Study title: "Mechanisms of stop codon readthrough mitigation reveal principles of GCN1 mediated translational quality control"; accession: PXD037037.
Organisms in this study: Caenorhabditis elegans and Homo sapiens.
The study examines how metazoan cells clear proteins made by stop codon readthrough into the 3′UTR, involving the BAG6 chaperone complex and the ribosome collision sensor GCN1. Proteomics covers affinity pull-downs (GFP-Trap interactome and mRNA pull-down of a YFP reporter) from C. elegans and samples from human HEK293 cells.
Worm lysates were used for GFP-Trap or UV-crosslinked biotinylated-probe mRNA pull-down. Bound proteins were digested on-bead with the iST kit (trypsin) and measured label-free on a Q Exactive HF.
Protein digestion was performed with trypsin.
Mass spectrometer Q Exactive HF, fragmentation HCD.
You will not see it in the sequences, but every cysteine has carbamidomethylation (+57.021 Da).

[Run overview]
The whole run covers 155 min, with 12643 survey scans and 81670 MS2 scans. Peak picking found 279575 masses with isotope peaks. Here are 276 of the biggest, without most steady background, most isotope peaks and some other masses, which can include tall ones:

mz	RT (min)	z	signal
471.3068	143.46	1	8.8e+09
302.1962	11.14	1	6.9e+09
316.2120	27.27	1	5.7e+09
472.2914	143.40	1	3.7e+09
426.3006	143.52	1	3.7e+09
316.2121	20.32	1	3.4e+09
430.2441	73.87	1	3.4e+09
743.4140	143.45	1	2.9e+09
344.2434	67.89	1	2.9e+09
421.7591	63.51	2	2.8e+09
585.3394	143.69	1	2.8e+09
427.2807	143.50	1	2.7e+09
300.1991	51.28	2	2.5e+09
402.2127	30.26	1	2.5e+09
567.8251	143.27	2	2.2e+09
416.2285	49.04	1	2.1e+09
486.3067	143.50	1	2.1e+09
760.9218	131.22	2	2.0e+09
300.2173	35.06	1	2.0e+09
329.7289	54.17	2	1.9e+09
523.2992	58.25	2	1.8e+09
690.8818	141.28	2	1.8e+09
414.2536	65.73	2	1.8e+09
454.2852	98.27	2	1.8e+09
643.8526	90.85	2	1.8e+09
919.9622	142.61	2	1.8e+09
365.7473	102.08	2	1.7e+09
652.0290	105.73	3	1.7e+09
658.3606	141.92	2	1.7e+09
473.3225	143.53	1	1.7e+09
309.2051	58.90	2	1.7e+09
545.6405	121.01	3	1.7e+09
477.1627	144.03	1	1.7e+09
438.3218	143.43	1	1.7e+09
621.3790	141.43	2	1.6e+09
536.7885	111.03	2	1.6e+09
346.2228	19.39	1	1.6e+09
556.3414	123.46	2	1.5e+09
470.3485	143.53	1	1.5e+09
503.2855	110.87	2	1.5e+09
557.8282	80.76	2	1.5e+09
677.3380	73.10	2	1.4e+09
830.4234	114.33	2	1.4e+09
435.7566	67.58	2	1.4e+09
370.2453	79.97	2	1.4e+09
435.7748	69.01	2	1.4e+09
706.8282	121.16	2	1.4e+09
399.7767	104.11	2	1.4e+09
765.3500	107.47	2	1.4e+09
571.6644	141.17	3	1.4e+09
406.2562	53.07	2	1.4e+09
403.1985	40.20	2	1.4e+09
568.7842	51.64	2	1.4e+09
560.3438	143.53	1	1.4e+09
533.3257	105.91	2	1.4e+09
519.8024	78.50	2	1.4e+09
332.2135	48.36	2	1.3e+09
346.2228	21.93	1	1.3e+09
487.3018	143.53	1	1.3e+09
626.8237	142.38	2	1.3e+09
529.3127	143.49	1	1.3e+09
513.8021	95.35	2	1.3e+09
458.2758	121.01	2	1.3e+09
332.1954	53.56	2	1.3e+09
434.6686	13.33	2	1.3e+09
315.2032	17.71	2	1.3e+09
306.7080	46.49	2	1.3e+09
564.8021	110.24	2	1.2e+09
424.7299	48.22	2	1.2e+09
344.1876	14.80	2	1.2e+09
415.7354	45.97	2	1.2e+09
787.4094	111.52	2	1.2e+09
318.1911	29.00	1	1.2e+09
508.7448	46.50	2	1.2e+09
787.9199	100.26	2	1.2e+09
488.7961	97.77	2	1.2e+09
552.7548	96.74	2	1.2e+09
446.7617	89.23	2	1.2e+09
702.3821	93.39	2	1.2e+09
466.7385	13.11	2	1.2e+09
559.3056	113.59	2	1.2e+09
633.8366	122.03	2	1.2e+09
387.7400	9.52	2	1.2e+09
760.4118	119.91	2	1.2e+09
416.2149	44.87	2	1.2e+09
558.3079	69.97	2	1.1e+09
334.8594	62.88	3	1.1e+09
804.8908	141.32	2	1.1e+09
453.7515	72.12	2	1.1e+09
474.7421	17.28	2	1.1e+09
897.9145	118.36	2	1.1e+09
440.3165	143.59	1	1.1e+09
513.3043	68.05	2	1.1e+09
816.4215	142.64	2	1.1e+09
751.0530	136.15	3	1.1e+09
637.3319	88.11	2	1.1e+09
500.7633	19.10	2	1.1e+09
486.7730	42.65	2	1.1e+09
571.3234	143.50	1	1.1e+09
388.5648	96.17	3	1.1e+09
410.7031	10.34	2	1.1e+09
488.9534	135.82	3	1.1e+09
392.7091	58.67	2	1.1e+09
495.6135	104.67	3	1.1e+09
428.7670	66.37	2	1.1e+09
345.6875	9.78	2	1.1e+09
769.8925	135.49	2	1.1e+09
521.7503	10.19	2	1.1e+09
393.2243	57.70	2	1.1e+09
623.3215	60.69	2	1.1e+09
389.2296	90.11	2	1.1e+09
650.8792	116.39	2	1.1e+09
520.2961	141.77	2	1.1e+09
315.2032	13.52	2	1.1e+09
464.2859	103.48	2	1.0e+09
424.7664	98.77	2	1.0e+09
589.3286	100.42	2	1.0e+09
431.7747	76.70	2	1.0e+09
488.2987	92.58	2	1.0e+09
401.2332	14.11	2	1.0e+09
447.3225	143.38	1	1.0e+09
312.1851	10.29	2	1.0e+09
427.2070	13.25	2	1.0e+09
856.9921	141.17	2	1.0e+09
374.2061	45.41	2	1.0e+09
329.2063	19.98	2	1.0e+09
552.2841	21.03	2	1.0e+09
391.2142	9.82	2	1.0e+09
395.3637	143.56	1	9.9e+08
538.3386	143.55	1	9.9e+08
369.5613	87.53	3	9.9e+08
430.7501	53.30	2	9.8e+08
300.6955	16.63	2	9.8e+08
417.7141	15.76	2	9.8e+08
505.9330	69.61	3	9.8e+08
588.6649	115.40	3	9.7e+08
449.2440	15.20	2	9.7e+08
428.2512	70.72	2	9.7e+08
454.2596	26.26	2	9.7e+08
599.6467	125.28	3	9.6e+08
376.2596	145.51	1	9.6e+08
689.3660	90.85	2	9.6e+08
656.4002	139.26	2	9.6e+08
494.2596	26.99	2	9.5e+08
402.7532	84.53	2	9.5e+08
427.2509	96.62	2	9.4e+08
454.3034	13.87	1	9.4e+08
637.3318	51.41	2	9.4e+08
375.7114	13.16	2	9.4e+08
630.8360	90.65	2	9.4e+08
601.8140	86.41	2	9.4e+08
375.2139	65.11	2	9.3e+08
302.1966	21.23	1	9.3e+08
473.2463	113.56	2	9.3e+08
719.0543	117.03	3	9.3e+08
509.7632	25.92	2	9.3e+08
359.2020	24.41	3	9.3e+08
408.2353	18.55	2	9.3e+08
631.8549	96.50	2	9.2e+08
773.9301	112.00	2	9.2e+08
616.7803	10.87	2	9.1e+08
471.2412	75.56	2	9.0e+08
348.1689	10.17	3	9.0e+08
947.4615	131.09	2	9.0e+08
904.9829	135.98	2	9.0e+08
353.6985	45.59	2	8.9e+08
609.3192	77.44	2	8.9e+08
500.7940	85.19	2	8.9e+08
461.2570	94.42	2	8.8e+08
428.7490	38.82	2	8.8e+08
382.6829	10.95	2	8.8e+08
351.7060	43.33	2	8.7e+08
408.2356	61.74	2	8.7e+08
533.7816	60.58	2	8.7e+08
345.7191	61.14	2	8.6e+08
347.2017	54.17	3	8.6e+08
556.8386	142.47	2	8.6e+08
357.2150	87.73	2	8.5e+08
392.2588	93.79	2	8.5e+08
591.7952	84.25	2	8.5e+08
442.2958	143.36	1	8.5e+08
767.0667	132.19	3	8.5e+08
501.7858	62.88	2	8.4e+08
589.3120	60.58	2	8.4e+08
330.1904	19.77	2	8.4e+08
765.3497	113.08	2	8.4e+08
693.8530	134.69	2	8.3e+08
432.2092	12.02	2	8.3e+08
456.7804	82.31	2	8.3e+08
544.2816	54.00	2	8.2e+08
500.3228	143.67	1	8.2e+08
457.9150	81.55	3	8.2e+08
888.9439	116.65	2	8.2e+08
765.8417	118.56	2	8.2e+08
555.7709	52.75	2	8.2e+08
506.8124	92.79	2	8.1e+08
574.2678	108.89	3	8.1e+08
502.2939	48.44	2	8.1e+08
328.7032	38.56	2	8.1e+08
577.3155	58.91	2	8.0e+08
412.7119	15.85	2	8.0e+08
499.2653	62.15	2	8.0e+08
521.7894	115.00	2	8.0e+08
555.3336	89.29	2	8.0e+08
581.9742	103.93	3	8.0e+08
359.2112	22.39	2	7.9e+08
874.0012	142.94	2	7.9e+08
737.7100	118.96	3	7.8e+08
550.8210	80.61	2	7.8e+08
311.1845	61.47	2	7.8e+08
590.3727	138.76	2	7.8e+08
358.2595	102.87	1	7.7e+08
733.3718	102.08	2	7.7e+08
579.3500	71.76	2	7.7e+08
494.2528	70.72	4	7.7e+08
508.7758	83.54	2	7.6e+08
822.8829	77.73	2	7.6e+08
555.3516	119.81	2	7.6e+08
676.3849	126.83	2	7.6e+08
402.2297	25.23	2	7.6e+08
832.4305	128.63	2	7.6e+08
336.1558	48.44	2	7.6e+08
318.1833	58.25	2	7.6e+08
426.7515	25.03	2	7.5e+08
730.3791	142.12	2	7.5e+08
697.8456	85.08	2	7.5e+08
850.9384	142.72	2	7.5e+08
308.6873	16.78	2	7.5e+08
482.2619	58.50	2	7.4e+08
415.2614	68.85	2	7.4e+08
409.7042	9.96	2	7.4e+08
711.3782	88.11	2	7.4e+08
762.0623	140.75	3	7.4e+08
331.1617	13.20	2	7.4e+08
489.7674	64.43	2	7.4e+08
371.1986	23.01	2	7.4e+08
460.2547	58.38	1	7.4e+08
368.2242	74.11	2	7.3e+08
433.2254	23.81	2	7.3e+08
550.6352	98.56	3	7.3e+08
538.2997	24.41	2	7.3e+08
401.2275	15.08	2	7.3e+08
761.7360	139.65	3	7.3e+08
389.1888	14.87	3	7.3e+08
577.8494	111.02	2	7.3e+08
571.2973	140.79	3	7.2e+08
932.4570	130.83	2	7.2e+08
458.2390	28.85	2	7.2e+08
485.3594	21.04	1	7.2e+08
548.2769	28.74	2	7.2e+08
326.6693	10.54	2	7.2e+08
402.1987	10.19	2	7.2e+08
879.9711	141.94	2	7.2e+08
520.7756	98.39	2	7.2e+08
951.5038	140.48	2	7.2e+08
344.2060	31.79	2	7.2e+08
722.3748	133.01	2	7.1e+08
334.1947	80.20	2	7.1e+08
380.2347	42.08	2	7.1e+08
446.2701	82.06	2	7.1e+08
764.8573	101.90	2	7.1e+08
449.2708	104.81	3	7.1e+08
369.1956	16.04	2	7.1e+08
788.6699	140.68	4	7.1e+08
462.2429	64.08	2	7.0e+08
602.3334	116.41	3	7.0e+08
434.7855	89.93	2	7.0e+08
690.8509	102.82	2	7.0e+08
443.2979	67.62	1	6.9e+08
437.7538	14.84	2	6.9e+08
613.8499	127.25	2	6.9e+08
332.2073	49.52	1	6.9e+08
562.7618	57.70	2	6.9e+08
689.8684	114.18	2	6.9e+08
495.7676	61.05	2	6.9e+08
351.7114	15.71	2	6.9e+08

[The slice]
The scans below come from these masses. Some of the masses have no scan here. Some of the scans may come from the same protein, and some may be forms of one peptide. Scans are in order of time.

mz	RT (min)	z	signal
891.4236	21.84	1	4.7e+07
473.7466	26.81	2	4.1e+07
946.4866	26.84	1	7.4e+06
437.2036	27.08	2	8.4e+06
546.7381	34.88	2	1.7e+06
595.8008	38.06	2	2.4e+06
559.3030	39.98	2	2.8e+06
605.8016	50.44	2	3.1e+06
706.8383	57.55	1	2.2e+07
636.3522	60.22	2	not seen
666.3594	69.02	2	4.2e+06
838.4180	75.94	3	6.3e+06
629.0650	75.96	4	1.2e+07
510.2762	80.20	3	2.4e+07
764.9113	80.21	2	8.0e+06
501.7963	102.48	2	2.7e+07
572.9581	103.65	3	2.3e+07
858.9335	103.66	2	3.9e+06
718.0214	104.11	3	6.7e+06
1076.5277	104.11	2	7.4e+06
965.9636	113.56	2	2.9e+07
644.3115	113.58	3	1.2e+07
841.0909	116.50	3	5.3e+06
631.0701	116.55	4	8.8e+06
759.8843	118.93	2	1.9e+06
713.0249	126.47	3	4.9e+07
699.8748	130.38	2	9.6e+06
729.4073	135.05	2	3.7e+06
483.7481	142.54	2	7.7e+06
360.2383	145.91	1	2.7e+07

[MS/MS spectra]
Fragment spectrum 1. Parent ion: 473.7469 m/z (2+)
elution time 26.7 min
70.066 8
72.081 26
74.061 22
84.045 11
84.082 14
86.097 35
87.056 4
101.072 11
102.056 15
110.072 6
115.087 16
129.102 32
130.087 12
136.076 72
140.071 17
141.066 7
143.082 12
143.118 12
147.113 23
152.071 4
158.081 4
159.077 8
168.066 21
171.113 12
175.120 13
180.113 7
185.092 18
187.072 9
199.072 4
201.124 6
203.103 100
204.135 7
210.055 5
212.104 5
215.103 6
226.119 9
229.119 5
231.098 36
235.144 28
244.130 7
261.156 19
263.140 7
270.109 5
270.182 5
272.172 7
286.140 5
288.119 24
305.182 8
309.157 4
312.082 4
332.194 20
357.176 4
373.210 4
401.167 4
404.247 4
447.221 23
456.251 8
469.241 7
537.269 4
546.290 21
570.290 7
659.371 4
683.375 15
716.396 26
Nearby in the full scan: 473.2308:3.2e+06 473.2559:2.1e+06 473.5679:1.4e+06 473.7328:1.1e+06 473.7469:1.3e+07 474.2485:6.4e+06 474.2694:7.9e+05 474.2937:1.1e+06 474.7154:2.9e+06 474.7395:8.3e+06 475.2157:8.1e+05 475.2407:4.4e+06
ID: TEGIVDANK
Confidence: 0.99
Identified fragments: 147.113 (y1), 261.156 (y2), 332.194 (y3), 447.221 (y4), 546.290 (y5), 659.371 (y6), 716.396 (y7), 231.098 (b2), 288.119 (b3), 129.102 (y1-18), 130.087 (y1-17), 244.130 (y2-17), 270.109 (b3-18), 74.061 (a1), 203.103 (a2), 143.118 (GI-28 internal), 159.077 (EG-28 internal), 171.113 (GI internal), 187.072 (EG internal), 215.103 (VD internal), 270.182 (GIV internal), 286.140 (VDA internal), 72.081 (imm V), 84.045 (imm E-18), 84.082 (imm K-17), 86.097 (imm L/I), 87.056 (imm N), 102.056 (imm E)

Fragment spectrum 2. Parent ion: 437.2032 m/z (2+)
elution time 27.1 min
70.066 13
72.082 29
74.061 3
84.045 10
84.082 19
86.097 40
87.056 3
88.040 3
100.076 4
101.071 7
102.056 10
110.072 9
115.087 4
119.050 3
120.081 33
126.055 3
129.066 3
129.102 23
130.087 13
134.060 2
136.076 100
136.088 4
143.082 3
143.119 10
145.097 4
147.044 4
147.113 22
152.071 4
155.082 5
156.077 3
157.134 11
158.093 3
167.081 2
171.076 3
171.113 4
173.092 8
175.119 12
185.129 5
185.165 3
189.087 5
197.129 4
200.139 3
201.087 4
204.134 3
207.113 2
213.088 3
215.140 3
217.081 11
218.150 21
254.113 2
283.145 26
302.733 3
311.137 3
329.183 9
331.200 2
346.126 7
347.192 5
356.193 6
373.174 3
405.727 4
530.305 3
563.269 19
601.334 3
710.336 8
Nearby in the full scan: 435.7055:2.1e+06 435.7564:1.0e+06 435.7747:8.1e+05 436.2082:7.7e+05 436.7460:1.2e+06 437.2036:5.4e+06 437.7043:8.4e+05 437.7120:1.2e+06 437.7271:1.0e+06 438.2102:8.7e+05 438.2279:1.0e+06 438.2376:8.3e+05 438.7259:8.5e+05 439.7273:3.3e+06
ID: YFSEEAK
Confidence: 0.98
Identified fragments: 147.113 (y1), 218.150 (y2), 347.192 (y3), 563.269 (y5), 710.336 (y6), 311.137 (b2), 129.102 (y1-18), 130.087 (y1-17), 200.139 (y2-18), 329.183 (y3-18), 283.145 (a2), 173.092 (EA-28 internal), 189.087 (SE-28 internal), 201.087 (EA internal), 217.081 (SE internal), 346.126 (SEE internal), 84.045 (imm E-18), 84.082 (imm K-17), 102.056 (imm E), 120.081 (imm F), 136.076 (imm Y)

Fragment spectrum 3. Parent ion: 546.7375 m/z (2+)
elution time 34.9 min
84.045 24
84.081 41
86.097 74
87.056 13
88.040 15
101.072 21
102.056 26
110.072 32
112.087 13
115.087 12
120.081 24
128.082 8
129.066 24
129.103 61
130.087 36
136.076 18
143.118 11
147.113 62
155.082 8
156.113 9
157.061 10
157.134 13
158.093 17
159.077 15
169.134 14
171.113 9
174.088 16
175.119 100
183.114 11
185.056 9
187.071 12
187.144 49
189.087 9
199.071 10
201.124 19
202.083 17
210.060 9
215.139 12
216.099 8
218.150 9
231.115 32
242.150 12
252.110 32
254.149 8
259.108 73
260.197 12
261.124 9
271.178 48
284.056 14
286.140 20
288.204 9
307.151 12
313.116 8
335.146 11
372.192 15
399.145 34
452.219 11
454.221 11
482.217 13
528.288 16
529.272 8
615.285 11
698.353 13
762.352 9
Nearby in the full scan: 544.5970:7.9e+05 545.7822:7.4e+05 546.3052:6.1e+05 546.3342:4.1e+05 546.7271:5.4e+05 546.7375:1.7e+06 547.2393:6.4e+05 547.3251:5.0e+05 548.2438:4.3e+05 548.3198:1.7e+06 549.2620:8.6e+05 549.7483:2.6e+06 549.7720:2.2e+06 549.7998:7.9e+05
ID: NSEFYSM[Oxidation]AK
Confidence: 0.99
Identified fragments: 147.113 (y1), 218.150 (y2), 452.219 (y4), 615.285 (y5), 762.352 (y6), 202.083 (b2), 129.103 (y1-18), 130.087 (y1-17), 201.124 (y2-17), 698.353 (y6-64), 185.056 (b2-17), 313.116 (b3-18), 87.056 (a1), 174.088 (a2), 84.045 (imm E-18), 84.081 (imm K-17), 102.056 (imm E), 120.081 (imm F), 136.076 (imm Y)

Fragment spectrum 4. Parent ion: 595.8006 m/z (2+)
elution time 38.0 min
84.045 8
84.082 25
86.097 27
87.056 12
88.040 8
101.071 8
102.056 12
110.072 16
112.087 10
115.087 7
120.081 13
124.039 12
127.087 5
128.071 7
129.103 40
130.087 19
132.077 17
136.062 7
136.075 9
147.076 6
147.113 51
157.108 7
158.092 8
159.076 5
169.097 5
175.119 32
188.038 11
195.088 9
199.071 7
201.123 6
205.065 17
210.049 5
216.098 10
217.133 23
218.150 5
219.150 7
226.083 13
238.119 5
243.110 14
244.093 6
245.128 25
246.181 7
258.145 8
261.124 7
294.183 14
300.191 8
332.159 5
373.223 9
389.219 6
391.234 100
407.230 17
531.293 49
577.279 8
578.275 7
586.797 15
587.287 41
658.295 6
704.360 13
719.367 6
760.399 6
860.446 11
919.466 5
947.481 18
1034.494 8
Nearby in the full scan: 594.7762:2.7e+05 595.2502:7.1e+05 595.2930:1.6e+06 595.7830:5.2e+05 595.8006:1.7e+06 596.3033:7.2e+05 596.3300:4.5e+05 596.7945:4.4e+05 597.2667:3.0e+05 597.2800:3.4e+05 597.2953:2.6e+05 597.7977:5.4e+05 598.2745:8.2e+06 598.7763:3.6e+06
ID: RWEGELASSR
Confidence: 0.90
Identified fragments: 175.119 (y1), 719.367 (y7), 1034.494 (y9), 658.295 (b5), 157.108 (y1-18), 158.092 (y1-17), 245.128 (y2-17), 332.159 (y3-17), 586.797 (p-18^2), 587.287 (p-17^2), 84.045 (imm E-18), 86.097 (imm L/I), 102.056 (imm E), 112.087 (imm R-17)

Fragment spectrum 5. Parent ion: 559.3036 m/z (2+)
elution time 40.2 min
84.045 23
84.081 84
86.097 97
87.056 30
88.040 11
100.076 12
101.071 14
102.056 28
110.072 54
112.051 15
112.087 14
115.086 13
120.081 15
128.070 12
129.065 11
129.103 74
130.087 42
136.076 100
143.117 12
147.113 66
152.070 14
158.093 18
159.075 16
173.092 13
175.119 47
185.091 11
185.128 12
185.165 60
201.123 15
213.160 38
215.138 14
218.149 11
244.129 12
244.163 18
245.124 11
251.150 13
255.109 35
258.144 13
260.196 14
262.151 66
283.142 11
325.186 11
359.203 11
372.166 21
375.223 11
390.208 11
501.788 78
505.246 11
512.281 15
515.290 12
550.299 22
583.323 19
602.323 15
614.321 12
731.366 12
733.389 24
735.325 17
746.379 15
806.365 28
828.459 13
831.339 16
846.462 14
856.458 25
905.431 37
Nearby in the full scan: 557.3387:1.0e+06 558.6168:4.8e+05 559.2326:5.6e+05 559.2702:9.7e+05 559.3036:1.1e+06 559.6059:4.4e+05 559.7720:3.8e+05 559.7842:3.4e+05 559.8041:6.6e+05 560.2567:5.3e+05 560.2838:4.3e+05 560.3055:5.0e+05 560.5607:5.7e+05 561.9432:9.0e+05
ID: DRITQLESR
Confidence: 0.99
Identified fragments: 175.119 (y1), 262.151 (y2), 733.389 (y6), 846.462 (y7), 501.788 (y8^2), 614.321 (b5), 856.458 (b7), 158.093 (y1-17), 245.124 (y2-17), 244.129 (y4-17^2), 828.459 (y7-18), 255.109 (b2-17), 88.040 (a1), 550.299 (p-18^2), 84.045 (imm E-18), 86.097 (imm L/I), 101.071 (imm Q), 102.056 (imm E), 112.087 (imm R-17)

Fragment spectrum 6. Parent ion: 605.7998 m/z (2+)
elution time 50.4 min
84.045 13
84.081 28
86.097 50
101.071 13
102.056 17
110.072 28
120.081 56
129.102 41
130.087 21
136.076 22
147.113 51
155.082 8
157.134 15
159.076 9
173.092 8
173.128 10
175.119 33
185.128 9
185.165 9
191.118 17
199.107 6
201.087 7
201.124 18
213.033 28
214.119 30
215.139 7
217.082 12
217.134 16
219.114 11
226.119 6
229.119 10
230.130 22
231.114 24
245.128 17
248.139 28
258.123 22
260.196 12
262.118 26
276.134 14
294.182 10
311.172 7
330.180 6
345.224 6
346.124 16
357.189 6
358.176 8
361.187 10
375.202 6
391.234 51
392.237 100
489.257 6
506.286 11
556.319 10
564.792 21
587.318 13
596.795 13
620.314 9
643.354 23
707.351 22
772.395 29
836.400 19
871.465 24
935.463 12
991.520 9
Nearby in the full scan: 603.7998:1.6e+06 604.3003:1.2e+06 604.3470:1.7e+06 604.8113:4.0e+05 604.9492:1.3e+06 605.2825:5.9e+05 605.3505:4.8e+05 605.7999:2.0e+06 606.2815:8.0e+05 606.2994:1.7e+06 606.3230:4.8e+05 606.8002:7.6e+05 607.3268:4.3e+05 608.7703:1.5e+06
ID: QFVESGAM[Oxidation]AVR
Confidence: 0.99
Identified fragments: 175.119 (y1), 345.224 (y3), 620.314 (y6), 707.351 (y7), 836.400 (y8), 935.463 (y9), 276.134 (b2), 375.202 (b3), 556.319 (y6-64), 643.354 (y7-64), 772.395 (y8-64), 871.465 (y9-64), 258.123 (b2-18), 357.189 (b3-18), 358.176 (b3-17), 101.071 (a1), 248.139 (a2), 596.795 (p-18^2), 84.045 (imm E-18), 102.056 (imm E), 120.081 (imm F)

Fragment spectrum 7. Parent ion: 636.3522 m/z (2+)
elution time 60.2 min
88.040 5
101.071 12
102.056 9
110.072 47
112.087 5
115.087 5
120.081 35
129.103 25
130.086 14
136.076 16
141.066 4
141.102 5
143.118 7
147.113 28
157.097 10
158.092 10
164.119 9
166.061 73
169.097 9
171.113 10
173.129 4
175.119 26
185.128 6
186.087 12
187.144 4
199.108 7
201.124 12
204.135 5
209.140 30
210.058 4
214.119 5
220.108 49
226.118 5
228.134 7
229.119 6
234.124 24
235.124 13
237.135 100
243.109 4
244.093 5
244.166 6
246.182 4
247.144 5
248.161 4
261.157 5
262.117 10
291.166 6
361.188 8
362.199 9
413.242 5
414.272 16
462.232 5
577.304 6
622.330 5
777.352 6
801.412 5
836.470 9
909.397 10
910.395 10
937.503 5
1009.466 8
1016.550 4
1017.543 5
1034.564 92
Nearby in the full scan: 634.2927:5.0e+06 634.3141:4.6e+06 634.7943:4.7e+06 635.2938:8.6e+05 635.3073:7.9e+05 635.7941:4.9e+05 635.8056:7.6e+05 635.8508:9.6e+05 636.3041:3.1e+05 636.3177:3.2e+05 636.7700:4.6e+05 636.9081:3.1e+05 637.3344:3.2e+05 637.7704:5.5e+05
ID: VHPTTIINGYR isolated at M+1
Confidence: 0.99
Identified fragments: 175.119 (y1), 622.330 (y5), 836.470 (y7), 937.503 (y8), 1034.564 (y9), 237.135 (b2), 158.092 (y1-17), 1016.550 (y9-18), 1017.543 (y9-17), 577.304 (y10-18^2), 209.140 (a2), 413.242 (PTTI internal), 110.072 (imm H), 112.087 (imm R-17), 136.076 (imm Y)

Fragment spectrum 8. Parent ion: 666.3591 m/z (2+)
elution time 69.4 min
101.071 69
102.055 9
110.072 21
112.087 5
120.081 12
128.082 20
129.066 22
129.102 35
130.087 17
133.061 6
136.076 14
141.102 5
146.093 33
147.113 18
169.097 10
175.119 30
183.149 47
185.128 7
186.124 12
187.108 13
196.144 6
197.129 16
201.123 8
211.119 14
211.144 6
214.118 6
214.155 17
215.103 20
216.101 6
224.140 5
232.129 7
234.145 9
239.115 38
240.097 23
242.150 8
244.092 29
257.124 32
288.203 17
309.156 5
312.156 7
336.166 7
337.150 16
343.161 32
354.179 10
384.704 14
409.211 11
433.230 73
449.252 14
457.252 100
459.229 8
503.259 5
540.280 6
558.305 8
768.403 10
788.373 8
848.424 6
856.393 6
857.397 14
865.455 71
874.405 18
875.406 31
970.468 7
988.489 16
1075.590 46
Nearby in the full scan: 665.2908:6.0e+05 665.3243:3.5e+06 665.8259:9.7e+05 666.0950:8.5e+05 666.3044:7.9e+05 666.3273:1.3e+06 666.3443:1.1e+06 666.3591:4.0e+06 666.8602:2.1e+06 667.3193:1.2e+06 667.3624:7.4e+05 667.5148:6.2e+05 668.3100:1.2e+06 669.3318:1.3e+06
ID: QQPIPPVDPNAR
Confidence: 0.99
Identified fragments: 175.119 (y1), 457.252 (y4), 768.403 (y7), 384.704 (y7^2), 865.455 (y8), 433.230 (y8^2), 1075.590 (y10), 257.124 (b2), 354.179 (b3), 848.424 (y8-17), 239.115 (b2-18), 240.097 (b2-17), 336.166 (b3-18), 337.150 (b3-17), 449.252 (b4-18), 101.071 (a1), 183.149 (PI-28 internal), 187.108 (VD-28 internal), 197.129 (PV internal), 211.144 (PI internal), 215.103 (VD internal), 312.156 (PVD internal), 409.211 (PPVD internal), 112.087 (imm R-17)

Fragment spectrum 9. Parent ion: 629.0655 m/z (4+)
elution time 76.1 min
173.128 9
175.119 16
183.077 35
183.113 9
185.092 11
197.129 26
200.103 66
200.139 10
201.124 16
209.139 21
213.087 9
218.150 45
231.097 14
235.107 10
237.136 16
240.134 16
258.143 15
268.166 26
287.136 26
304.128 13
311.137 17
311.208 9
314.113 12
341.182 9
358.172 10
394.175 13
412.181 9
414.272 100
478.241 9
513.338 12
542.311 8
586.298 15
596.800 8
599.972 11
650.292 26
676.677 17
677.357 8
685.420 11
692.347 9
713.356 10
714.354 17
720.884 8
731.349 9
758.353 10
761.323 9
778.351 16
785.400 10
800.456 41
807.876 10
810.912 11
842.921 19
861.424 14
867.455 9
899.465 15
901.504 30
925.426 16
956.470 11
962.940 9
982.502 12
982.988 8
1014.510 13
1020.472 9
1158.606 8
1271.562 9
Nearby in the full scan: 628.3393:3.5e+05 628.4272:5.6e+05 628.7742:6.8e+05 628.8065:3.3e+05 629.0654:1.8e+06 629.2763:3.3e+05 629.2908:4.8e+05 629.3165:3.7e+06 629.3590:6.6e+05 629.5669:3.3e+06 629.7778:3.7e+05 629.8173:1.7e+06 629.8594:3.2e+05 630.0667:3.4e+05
ID: SAQAQTELDESHRDIM[Oxidation]TAVPVAK
Confidence: 0.99
Identified fragments: 218.150 (y2), 414.272 (y4), 513.338 (y5), 685.420 (y7), 677.357 (y12^2), 720.884 (y13^2), 785.400 (y14^2), 842.921 (y15^2), 899.465 (y16^2), 599.972 (y16^3), 1014.510 (y18^2), 676.677 (y18^3), 287.136 (b3), 358.172 (b4), 200.139 (y2-18), 201.124 (y2-17), 982.502 (y18-64^2), 268.166 (AVP internal)

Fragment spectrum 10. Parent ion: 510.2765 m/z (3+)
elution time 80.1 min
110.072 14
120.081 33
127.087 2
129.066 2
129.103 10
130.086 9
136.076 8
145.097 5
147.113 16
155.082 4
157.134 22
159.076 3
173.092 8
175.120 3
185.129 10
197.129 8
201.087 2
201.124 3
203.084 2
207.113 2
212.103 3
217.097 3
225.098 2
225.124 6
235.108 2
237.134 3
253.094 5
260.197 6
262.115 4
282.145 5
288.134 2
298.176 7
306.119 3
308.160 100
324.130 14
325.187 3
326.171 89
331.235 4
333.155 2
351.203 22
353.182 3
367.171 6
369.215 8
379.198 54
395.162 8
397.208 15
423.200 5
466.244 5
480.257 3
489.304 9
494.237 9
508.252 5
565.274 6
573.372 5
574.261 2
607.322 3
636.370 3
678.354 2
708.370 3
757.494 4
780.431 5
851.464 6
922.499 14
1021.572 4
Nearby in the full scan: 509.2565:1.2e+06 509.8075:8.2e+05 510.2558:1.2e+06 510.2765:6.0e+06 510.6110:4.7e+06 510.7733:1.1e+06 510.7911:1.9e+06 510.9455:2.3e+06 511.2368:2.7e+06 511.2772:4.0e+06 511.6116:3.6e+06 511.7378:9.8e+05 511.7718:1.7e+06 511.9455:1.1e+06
ID: LAADHVAAGSFGTAIK
Confidence: 0.99
Identified fragments: 147.113 (y1), 260.197 (y2), 331.235 (y3), 489.304 (y5), 636.370 (y6), 780.431 (y8), 851.464 (y9), 922.499 (y10), 1021.572 (y11), 708.370 (y15^2), 185.129 (b2), 508.252 (b5), 607.322 (b6), 678.354 (b7), 129.103 (y1-18), 130.086 (y1-17), 353.182 (b4-18), 157.134 (a2), 480.257 (a5), 324.130 (ADH internal), 423.200 (ADHV internal), 110.072 (imm H), 120.081 (imm F)

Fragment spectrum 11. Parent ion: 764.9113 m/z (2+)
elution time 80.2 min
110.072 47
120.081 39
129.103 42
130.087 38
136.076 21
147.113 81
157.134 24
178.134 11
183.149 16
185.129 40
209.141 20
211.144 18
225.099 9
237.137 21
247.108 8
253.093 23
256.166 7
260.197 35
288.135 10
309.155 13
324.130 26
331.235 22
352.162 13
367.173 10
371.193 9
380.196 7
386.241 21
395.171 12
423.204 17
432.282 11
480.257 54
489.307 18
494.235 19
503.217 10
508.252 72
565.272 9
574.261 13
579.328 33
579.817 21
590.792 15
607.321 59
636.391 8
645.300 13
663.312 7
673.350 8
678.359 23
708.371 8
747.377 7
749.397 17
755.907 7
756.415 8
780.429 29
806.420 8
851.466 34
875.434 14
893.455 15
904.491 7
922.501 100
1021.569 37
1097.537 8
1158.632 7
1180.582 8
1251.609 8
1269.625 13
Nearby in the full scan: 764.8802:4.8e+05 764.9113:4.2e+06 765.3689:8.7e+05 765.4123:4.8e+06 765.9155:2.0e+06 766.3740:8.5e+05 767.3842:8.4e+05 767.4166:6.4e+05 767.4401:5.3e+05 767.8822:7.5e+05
The same neutral mass as scan 10, at another charge and at about the same time. Shared peaks include scan 10's y2, y3, y5, y8, y9, y10, y11 and y15^2.
ID: LAADHVAAGSFGTAIK
Confidence: 0.99
Identified fragments: 147.113 (y1), 260.197 (y2), 331.235 (y3), 432.282 (y4), 489.307 (y5), 780.429 (y8), 851.466 (y9), 922.501 (y10), 1021.569 (y11), 1158.632 (y12), 579.817 (y12^2), 708.371 (y15^2), 185.129 (b2), 256.166 (b3), 371.193 (b4), 508.252 (b5), 607.321 (b6), 678.359 (b7), 749.397 (b8), 806.420 (b9), 893.455 (b10), 1097.537 (b12), 1269.625 (b14), 129.103 (y1-18), 130.087 (y1-17), 904.491 (y10-18), 875.434 (b10-18), 1180.582 (b13-18), 590.792 (b13-18^2), 1251.609 (b14-18), 157.134 (a2), 480.257 (a5), 579.328 (a6), 755.907 (p-18^2), 209.141 (HV-28 internal), 225.099 (DH-28 internal), 237.137 (HV internal), 253.093 (DH internal), 324.130 (ADH internal), 352.162 (DHV internal), 395.171 (AADH internal), 110.072 (imm H), 120.081 (imm F), 756.415 (p-18^2 isotope)

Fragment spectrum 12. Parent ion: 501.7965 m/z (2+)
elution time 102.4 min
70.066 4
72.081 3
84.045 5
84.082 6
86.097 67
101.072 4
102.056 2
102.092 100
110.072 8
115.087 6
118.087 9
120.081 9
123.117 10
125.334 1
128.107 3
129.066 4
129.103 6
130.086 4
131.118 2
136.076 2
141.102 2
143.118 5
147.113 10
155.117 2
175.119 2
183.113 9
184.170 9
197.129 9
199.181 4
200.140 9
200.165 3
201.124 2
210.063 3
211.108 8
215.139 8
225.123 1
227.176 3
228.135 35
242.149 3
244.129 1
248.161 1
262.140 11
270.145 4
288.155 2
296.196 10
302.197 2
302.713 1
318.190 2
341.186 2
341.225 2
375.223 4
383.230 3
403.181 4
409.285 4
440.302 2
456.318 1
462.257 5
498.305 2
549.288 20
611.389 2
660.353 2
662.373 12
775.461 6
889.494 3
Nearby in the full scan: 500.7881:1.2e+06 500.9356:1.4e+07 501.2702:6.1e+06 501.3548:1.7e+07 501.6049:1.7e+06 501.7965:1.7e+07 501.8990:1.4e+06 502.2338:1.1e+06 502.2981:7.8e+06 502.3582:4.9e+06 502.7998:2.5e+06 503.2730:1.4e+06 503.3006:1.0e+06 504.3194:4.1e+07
ID: LNIISSLDK
Confidence: 0.99
Identified fragments: 147.113 (y1), 262.140 (y2), 375.223 (y3), 462.257 (y4), 549.288 (y5), 662.373 (y6), 775.461 (y7), 889.494 (y8), 228.135 (b2), 129.103 (y1-18), 130.086 (y1-17), 244.129 (y2-18), 211.108 (b2-17), 200.140 (a2), 183.113 (IS-18 internal), 199.181 (II-28 internal), 201.124 (IS internal), 227.176 (II internal), 270.145 (ISS-18 internal), 288.155 (ISS internal), 403.181 (SSLD internal), 84.082 (imm K-17), 86.097 (imm L/I)

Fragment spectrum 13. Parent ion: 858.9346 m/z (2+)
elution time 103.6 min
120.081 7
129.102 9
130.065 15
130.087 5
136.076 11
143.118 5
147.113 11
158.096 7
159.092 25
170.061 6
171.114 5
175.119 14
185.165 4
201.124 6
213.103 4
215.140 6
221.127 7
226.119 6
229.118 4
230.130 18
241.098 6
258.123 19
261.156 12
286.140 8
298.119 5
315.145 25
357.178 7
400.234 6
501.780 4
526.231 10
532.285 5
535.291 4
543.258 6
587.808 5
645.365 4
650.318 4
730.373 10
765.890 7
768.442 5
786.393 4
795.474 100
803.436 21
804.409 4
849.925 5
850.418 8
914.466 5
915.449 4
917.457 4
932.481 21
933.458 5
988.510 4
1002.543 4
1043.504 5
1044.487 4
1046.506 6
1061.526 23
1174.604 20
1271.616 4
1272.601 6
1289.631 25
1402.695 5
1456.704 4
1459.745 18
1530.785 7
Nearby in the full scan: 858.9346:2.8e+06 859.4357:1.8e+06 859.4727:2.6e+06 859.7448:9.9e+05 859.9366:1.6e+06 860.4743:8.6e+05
ID: WAGLDLEEGTIRDNK
Confidence: 0.99
Identified fragments: 147.113 (y1), 261.156 (y2), 532.285 (y4), 645.365 (y5), 803.436 (y7), 932.481 (y8), 1061.526 (y9), 1174.604 (y10), 587.808 (y10^2), 1289.631 (y11), 1459.745 (y13), 730.373 (y13^2), 1530.785 (y14), 765.890 (y14^2), 258.123 (b2), 315.145 (b3), 543.258 (b5), 1456.704 (b13), 129.102 (y1-18), 130.087 (y1-17), 914.466 (y8-18), 915.449 (y8-17), 1043.504 (y9-18), 1044.487 (y9-17), 1271.616 (y11-18), 1272.601 (y11-17), 230.130 (a2), 849.925 (p-18^2), 850.418 (p-17^2), 143.118 (GL-28 internal), 171.114 (GL internal), 201.124 (LD-28 internal), 215.140 (TI internal), 229.118 (LD internal), 286.140 (GLD internal), 357.178 (AGLD internal), 159.092 (imm W)

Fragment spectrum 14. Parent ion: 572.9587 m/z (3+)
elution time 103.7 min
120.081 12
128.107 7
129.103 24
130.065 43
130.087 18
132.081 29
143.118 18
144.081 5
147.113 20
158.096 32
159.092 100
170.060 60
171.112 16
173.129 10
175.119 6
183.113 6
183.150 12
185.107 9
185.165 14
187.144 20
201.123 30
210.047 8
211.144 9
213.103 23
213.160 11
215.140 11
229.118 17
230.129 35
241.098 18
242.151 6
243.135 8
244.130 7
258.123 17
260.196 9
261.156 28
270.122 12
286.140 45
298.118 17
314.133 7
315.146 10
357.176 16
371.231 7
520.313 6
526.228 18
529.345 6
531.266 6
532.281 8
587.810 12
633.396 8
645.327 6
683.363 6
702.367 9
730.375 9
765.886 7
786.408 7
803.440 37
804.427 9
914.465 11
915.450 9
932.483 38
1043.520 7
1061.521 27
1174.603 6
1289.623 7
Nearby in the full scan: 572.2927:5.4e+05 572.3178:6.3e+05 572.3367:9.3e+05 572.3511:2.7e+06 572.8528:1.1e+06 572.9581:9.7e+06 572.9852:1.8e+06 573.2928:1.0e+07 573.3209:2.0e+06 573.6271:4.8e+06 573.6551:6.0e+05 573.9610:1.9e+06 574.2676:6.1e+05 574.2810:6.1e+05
The same neutral mass as scan 13, at another charge and at about the same time. The peaks in common include scan 13's y7, y8, y9, y10, y10^2, y11, y13^2 and y14^2.
ID: WAGLDLEEGTIRDNK
Confidence: 0.99
Identified fragments: 147.113 (y1), 261.156 (y2), 532.281 (y4), 803.440 (y7), 932.483 (y8), 1061.521 (y9), 531.266 (y9^2), 1174.603 (y10), 587.810 (y10^2), 1289.623 (y11), 645.327 (y11^2), 730.375 (y13^2), 765.886 (y14^2), 258.123 (b2), 315.146 (b3), 129.103 (y1-18), 130.087 (y1-17), 244.130 (y2-17), 786.408 (y7-17), 914.465 (y8-18), 915.450 (y8-17), 1043.520 (y9-18), 230.129 (a2), 143.118 (GL-28 internal), 171.112 (GL internal), 187.144 (TI-28 internal), 201.123 (LD-28 internal), 215.140 (TI internal), 229.118 (LD internal), 242.151 (AGL internal), 243.135 (LE internal), 286.140 (GLD internal), 357.176 (AGLD internal), 159.092 (imm W)

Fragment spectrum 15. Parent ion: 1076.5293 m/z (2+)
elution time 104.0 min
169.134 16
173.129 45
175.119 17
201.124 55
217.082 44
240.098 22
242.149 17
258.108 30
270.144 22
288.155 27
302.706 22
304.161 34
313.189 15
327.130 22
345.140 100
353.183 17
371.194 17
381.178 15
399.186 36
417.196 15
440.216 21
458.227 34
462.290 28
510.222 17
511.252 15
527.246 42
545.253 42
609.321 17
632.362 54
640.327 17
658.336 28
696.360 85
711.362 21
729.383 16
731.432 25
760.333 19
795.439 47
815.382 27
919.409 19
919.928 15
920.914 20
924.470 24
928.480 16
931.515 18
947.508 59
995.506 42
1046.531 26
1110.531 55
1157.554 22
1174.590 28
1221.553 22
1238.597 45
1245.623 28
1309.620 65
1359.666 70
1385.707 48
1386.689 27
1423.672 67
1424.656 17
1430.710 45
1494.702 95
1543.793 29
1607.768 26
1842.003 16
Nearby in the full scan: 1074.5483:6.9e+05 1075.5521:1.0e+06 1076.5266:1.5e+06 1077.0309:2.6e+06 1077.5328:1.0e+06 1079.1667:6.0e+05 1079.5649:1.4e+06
ID: SLSEQLANAQDAEVSM[Oxidation]TTLK
Confidence: 0.99
Identified fragments: 462.290 (y4), 609.321 (y5), 696.360 (y6), 795.439 (y7), 924.470 (y8), 995.506 (y9), 1110.531 (y10), 1238.597 (y11), 1309.620 (y12), 1423.672 (y13), 1494.702 (y14), 1607.768 (y15), 201.124 (b2), 288.155 (b3), 417.196 (b4), 545.253 (b5), 658.336 (b6), 729.383 (b7), 1157.554 (b11), 632.362 (y6-64), 731.432 (y7-64), 1046.531 (y10-64), 1174.590 (y11-64), 1221.553 (y11-17), 1245.623 (y12-64), 1359.666 (y13-64), 1430.710 (y14-64), 1543.793 (y15-64), 270.144 (b3-18), 399.186 (b4-18), 527.246 (b5-18), 640.327 (b6-18), 711.362 (b7-18), 173.129 (a2), 217.082 (SE internal), 240.098 (EQ-18 internal), 242.149 (QL internal), 258.108 (EQ internal), 313.189 (QLA internal), 327.130 (SEQ-18 internal), 345.140 (SEQ internal), 353.183 (EQL-18 internal), 371.194 (EQL internal), 458.227 (LSEQ internal)

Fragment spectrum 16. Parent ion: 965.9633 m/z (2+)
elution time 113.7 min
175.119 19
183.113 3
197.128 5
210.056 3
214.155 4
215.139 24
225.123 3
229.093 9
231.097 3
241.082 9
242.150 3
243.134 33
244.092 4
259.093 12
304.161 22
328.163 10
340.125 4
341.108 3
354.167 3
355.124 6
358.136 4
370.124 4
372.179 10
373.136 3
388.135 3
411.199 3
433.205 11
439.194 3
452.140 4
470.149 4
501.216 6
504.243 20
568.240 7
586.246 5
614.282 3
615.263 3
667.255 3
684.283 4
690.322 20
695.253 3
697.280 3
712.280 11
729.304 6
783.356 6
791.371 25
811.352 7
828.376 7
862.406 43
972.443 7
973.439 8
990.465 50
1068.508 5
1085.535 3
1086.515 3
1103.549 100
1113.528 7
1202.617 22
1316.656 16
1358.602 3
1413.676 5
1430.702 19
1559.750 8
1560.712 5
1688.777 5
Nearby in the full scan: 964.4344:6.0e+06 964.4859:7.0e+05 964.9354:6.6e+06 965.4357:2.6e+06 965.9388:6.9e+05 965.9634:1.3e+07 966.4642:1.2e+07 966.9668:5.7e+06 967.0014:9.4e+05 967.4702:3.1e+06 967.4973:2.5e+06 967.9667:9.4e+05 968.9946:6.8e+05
ID: LEEENNVLQATWAEER
Confidence: 0.99
Identified fragments: 175.119 (y1), 304.161 (y2), 433.205 (y3), 504.243 (y4), 690.322 (y5), 791.371 (y6), 862.406 (y7), 990.465 (y8), 1103.549 (y9), 1202.617 (y10), 1316.656 (y11), 1430.702 (y12), 1559.750 (y13), 1688.777 (y14), 243.134 (b2), 372.179 (b3), 501.216 (b4), 615.263 (b5), 729.304 (b6), 828.376 (b7), 973.439 (y8-17), 1085.535 (y9-18), 1086.515 (y9-17), 1413.676 (y12-17), 225.123 (b2-18), 354.167 (b3-18), 712.280 (b6-17), 811.352 (b7-17), 215.139 (a2), 214.155 (LQ-28 internal), 229.093 (NN internal), 231.097 (EE-28 internal), 241.082 (EE-18 internal), 242.150 (LQ internal), 244.092 (EN internal), 259.093 (EE internal), 328.163 (NNV internal), 340.125 (ENN-18 internal), 355.124 (EEN-18 internal), 358.136 (ENN internal), 370.124 (EEE-18 internal), 373.136 (EEN internal), 388.135 (EEE internal)

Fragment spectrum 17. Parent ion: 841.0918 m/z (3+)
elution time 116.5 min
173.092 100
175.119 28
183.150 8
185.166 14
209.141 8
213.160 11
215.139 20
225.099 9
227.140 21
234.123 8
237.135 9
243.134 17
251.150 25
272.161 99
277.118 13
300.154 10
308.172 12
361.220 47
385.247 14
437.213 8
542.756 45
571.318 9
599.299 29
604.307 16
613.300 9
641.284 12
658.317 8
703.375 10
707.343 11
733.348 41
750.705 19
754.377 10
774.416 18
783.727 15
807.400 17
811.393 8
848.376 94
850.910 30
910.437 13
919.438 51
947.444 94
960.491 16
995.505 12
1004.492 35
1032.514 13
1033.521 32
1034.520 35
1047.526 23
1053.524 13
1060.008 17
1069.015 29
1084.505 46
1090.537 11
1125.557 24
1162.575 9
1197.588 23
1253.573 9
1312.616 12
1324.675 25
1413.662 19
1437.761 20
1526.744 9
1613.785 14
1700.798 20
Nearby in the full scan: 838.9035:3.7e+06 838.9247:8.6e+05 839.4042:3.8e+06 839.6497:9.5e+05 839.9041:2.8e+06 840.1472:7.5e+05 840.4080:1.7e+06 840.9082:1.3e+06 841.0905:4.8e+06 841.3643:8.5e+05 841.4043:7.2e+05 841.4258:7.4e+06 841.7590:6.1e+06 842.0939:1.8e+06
ID: TAVIEGLHSSLTDLHVDEQDSVR
Confidence: 0.99
Identified fragments: 175.119 (y1), 361.220 (y3), 604.307 (y5), 733.348 (y6), 848.376 (y7), 947.444 (y8), 1084.505 (y9), 542.756 (y9^2), 1197.588 (y10), 599.299 (y10^2), 1312.616 (y11), 1413.662 (y12), 1526.744 (y13), 1613.785 (y14), 807.400 (y14^2), 1700.798 (y15), 850.910 (y15^2), 919.438 (y16^2), 1004.492 (y18^2), 1069.015 (y19^2), 1125.557 (y20^2), 750.705 (y20^3), 783.727 (y21^3), 173.092 (b2), 272.161 (b3), 385.247 (b4), 1324.675 (b13), 1437.761 (b14), 910.437 (y16-18^2), 1060.008 (y19-18^2), 185.166 (VI-28 internal), 209.141 (HV-28 internal), 213.160 (VI internal), 215.139 (LT internal), 225.099 (HS internal), 237.135 (HV internal), 243.134 (IE internal), 251.150 (LH internal), 300.154 (IEG internal), 308.172 (GLH internal), 437.213 (EGLH internal)

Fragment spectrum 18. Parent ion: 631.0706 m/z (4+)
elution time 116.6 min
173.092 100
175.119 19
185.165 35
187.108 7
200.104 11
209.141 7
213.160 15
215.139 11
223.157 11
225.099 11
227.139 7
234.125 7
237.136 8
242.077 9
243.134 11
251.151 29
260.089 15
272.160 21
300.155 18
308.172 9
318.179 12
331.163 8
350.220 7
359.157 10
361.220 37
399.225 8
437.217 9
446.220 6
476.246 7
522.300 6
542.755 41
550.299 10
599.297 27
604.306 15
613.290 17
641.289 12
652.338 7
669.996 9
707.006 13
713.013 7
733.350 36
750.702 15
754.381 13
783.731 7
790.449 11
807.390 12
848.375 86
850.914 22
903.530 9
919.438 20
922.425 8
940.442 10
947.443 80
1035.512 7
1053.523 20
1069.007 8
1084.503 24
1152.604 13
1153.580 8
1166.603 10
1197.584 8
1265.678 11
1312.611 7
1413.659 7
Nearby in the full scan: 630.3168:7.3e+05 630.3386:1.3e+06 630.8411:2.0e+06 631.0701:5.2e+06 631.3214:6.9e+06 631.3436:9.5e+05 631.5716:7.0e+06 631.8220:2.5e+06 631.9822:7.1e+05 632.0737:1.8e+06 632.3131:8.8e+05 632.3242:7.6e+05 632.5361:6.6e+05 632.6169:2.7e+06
Same neutral mass as scan 17, at another charge and at about the same time. The peaks in common include that scan's y11, y12, y14^2, y15^2, y16^2, y19^2, y20^3 and y21^3.
ID: TAVIEGLHSSLTDLHVDEQDSVR
Confidence: 0.99
Identified fragments: 175.119 (y1), 361.220 (y3), 476.246 (y4), 604.306 (y5), 733.350 (y6), 848.375 (y7), 947.443 (y8), 1084.503 (y9), 542.755 (y9^2), 1197.584 (y10), 599.297 (y10^2), 1312.611 (y11), 1413.659 (y12), 807.390 (y14^2), 850.914 (y15^2), 919.438 (y16^2), 613.290 (y16^3), 669.996 (y18^3), 1069.007 (y19^2), 713.013 (y19^3), 750.702 (y20^3), 783.731 (y21^3), 173.092 (b2), 272.160 (b3), 185.165 (VI-28 internal), 187.108 (SV internal), 209.141 (HV-28 internal), 213.160 (VI internal), 215.139 (LT internal), 223.157 (LH-28 internal), 225.099 (HS internal), 237.136 (HV internal), 243.134 (IE internal), 251.151 (LH internal), 300.155 (IEG internal), 308.172 (GLH internal), 350.220 (LHV internal), 399.225 (VIEG internal), 437.217 (EGLH internal)

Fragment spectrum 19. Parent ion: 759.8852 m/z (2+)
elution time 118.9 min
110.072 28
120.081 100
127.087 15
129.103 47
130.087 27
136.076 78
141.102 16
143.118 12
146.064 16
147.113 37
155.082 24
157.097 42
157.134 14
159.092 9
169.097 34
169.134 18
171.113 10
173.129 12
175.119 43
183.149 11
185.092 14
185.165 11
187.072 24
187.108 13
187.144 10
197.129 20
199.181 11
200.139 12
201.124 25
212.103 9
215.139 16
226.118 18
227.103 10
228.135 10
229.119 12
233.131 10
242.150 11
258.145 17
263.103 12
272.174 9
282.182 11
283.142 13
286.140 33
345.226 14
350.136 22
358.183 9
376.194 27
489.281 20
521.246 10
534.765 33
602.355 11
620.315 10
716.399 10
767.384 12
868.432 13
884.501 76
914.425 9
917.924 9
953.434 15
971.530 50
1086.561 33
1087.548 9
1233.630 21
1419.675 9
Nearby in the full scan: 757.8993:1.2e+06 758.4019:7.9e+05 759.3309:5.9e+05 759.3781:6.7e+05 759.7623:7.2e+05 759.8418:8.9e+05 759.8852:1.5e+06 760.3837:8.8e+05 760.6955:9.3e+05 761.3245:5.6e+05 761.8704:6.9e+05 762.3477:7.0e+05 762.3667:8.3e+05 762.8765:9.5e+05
ID: VGEFDSPANLLSNR
Confidence: 0.99
Identified fragments: 175.119 (y1), 376.194 (y3), 489.281 (y4), 602.355 (y5), 716.399 (y6), 884.501 (y8), 971.530 (y9), 1086.561 (y10), 1233.630 (y11), 1419.675 (y13), 157.097 (b2), 286.140 (b3), 358.183 (y3-18), 534.765 (y10-18^2), 129.103 (a2), 258.145 (a3), 141.102 (PA-28 internal), 169.097 (PA internal), 173.129 (LS-28 internal), 185.092 (SP internal), 187.072 (GE internal), 200.139 (NL-28 internal), 201.124 (LS internal), 228.135 (NL internal), 263.103 (FD internal), 283.142 (PAN internal), 350.136 (FDS internal), 120.081 (imm F)

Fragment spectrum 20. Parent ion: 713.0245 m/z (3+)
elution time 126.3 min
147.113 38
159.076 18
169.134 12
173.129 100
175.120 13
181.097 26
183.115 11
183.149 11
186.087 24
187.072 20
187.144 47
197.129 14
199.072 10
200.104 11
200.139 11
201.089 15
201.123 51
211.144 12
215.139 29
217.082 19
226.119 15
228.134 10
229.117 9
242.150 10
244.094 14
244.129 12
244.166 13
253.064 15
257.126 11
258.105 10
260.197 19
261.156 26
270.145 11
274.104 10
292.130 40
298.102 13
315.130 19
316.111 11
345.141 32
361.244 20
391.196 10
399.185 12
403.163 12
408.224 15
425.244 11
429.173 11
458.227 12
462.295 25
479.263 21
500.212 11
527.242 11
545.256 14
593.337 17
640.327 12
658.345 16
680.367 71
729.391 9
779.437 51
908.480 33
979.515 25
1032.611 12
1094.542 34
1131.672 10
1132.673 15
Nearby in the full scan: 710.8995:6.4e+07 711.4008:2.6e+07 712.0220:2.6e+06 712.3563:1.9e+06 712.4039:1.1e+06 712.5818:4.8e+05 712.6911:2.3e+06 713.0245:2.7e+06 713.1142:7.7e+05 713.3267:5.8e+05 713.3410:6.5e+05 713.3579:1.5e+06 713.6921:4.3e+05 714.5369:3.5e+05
ID: SLSEQLANAQDAEVSMTTLK isolated at M+1
Confidence: 0.99
Identified fragments: 147.113 (y1), 260.197 (y2), 361.244 (y3), 462.295 (y4), 593.337 (y5), 680.367 (y6), 779.437 (y7), 908.480 (y8), 979.515 (y9), 1094.542 (y10), 201.123 (b2), 545.256 (b5), 658.345 (b6), 729.391 (b7), 183.115 (b2-18), 270.145 (b3-18), 399.185 (b4-18), 527.242 (b5-18), 640.327 (b6-18), 173.129 (a2), 159.076 (DA-28 internal), 186.087 (AN internal), 187.072 (DA internal), 187.144 (TL-28 internal), 197.129 (TL-18 internal), 199.072 (SE-18 internal), 200.104 (AQ internal), 201.089 (AE internal), 215.139 (TL internal), 217.082 (SE internal), 229.117 (EV internal), 242.150 (QL internal), 244.094 (QD internal), 257.126 (ANA internal), 315.130 (AQD internal), 345.141 (SEQ internal), 429.173 (NAQD internal), 458.227 (LSEQ internal)

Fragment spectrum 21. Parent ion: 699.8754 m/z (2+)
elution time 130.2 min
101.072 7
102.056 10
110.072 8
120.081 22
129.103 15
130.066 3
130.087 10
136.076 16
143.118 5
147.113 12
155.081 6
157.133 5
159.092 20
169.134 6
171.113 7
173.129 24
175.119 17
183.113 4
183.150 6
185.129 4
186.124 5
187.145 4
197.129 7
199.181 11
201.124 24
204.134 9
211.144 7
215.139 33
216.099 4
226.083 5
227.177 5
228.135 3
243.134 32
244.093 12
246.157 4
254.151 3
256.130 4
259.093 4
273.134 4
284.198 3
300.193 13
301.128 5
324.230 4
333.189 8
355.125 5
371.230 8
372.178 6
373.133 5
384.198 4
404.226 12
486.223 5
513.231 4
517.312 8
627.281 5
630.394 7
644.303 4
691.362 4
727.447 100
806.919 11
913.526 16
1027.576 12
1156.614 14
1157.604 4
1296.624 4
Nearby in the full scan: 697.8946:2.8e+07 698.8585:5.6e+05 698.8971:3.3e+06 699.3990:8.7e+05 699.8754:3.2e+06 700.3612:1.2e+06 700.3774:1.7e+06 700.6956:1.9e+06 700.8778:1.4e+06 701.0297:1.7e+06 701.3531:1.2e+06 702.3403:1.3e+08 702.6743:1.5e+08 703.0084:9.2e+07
ID: LEENWPLLASAR
Confidence: 0.99
Identified fragments: 175.119 (y1), 246.157 (y2), 333.189 (y3), 404.226 (y4), 517.312 (y5), 630.394 (y6), 727.447 (y7), 913.526 (y8), 1027.576 (y9), 1156.614 (y10), 243.134 (b2), 372.178 (b3), 486.223 (b4), 215.139 (a2), 691.362 (p-17^2), 157.133 (LA-28 internal), 183.150 (PL-28 internal), 185.129 (LA internal), 199.181 (LL-28 internal), 211.144 (PL internal), 216.099 (EN-28 internal), 226.083 (EN-18 internal), 227.177 (LL internal), 244.093 (EN internal), 259.093 (EE internal), 273.134 (NW-28 internal), 301.128 (NW internal), 324.230 (PLL internal), 355.125 (EEN-18 internal), 373.133 (EEN internal), 102.056 (imm E), 159.092 (imm W)

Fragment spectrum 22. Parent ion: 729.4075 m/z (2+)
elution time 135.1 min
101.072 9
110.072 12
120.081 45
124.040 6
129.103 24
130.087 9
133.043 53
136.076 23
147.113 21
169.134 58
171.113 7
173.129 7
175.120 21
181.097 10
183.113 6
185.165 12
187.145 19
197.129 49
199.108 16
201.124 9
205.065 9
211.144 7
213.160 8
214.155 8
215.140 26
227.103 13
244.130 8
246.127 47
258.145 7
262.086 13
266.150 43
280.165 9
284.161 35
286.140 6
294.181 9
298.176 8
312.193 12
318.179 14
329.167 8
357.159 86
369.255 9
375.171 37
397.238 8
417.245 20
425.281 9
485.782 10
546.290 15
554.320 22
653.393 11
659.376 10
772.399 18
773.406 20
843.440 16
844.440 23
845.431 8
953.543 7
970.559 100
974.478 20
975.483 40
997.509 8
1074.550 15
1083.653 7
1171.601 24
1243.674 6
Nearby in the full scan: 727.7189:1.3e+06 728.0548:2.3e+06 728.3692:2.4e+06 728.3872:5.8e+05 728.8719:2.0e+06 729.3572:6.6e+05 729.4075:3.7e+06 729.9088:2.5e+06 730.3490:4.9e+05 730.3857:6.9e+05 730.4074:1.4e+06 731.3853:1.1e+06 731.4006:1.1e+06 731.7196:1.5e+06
ID: LTCIPTLLEVGNK
Confidence: 0.99
Identified fragments: 147.113 (y1), 318.179 (y3), 417.245 (y4), 546.290 (y5), 659.376 (y6), 970.559 (y9), 485.782 (y9^2), 1083.653 (y10), 1243.674 (y11), 215.140 (b2), 375.171 (b3), 129.103 (y1-18), 130.087 (y1-17), 244.130 (y2-17), 197.129 (b2-18), 357.159 (b3-18), 187.145 (a2), 286.140 (EVG internal), 294.181 (IPT-18 internal), 312.193 (IPT internal), 554.320 (PTLLE internal), 653.393 (PTLLEV internal), 133.043 (imm C(cam))

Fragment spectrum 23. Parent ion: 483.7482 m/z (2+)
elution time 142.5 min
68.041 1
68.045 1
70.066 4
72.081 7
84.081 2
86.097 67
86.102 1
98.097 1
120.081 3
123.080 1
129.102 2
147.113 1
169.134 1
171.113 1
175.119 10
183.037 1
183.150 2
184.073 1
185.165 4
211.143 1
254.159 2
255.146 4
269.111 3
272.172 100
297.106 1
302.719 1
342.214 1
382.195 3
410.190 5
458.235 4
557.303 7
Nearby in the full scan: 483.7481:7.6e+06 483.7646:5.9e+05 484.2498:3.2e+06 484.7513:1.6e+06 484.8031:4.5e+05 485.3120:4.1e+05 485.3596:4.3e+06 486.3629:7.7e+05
ID: not identified

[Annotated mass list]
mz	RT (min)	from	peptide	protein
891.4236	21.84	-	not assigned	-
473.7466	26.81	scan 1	TEGIVDANK	Dynein regulatory complex subunit 4 (Q9XW20)
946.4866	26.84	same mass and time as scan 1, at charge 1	TEGIVDANK	Dynein regulatory complex subunit 4 (Q9XW20)
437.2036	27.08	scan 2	YFSEEAK	paa-1
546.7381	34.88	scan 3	NSEFYSM[Oxidation]AK	mrp-4
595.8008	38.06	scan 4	RWEGELASSR	Dynein regulatory complex subunit 4 (Q9XW20)
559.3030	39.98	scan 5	DRITQLESR	Dynein regulatory complex subunit 4 (Q9XW20)
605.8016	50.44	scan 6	QFVESGAM[Oxidation]AVR	cct-1
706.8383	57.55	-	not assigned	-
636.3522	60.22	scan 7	VHPTTIINGYR isolated at M+1	cct-1
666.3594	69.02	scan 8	QQPIPPVDPNAR	copa-1
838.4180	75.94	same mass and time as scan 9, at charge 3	SAQAQTELDESHRDIM[Oxidation]TAVPVAK	Dynein regulatory complex subunit 4 (Q9XW20)
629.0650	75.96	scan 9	SAQAQTELDESHRDIM[Oxidation]TAVPVAK	Dynein regulatory complex subunit 4 (Q9XW20)
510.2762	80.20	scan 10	LAADHVAAGSFGTAIK	copa-1
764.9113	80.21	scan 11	LAADHVAAGSFGTAIK	copa-1
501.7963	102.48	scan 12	LNIISSLDK	paa-1
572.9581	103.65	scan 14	WAGLDLEEGTIRDNK	cct-1
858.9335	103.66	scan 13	WAGLDLEEGTIRDNK	cct-1
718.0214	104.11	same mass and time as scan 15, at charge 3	SLSEQLANAQDAEVSM[Oxidation]TTLK	Dynein regulatory complex subunit 4 (Q9XW20)
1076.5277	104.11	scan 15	SLSEQLANAQDAEVSM[Oxidation]TTLK	Dynein regulatory complex subunit 4 (Q9XW20)
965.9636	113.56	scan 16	LEEENNVLQATWAEER	Dynein regulatory complex subunit 4 (Q9XW20)
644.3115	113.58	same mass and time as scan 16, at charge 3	LEEENNVLQATWAEER	Dynein regulatory complex subunit 4 (Q9XW20)
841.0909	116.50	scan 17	TAVIEGLHSSLTDLHVDEQDSVR	paa-1
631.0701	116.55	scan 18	TAVIEGLHSSLTDLHVDEQDSVR	paa-1
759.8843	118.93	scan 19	VGEFDSPANLLSNR	mrp-4
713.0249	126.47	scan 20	SLSEQLANAQDAEVSMTTLK isolated at M+1	Dynein regulatory complex subunit 4 (Q9XW20)
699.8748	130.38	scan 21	LEENWPLLASAR	copa-1
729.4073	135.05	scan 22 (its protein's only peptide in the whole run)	LTCIPTLLEVGNK	txdc-17 (rests on one peptide)
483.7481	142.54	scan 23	not assigned	-
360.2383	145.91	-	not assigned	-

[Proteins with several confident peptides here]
- Scans 1, 4, 5, 9, 15, 16 and 20: 6 peptides of Dynein regulatory complex subunit 4 (CELE_Y18D10A.11, Q9XW20). These scans cover residues 54-62, 76-85, 112-140, 146-161 and 178-200 of its 248 residues.
- Scans 2, 12, 17 and 18: 3 peptides of Probable serine/threonine-protein phosphatase PP2A regulatory subunit (paa-1, Q09543). These scans cover residues 201-223, 384-392 and 579-585 of its 590 residues.
- Scans 3 and 19: 2 peptides of Multidrug resistance-associated protein 1 (mrp-4, G5EFP3). These scans cover residues 1546-1568 of its 1573 residues.
- Scans 6, 7, 13 and 14: 3 peptides of T-complex protein 1 subunit alpha (cct-1, P41988). These scans cover residues 116-126, 302-312 and 488-502 of its 549 residues.
- Scans 8, 10, 11 and 21: 3 peptides of Coatomer subunit alpha (copa-1, Q9N4H7). These scans cover residues 786-797, 808-819 and 934-949 of its 1232 residues.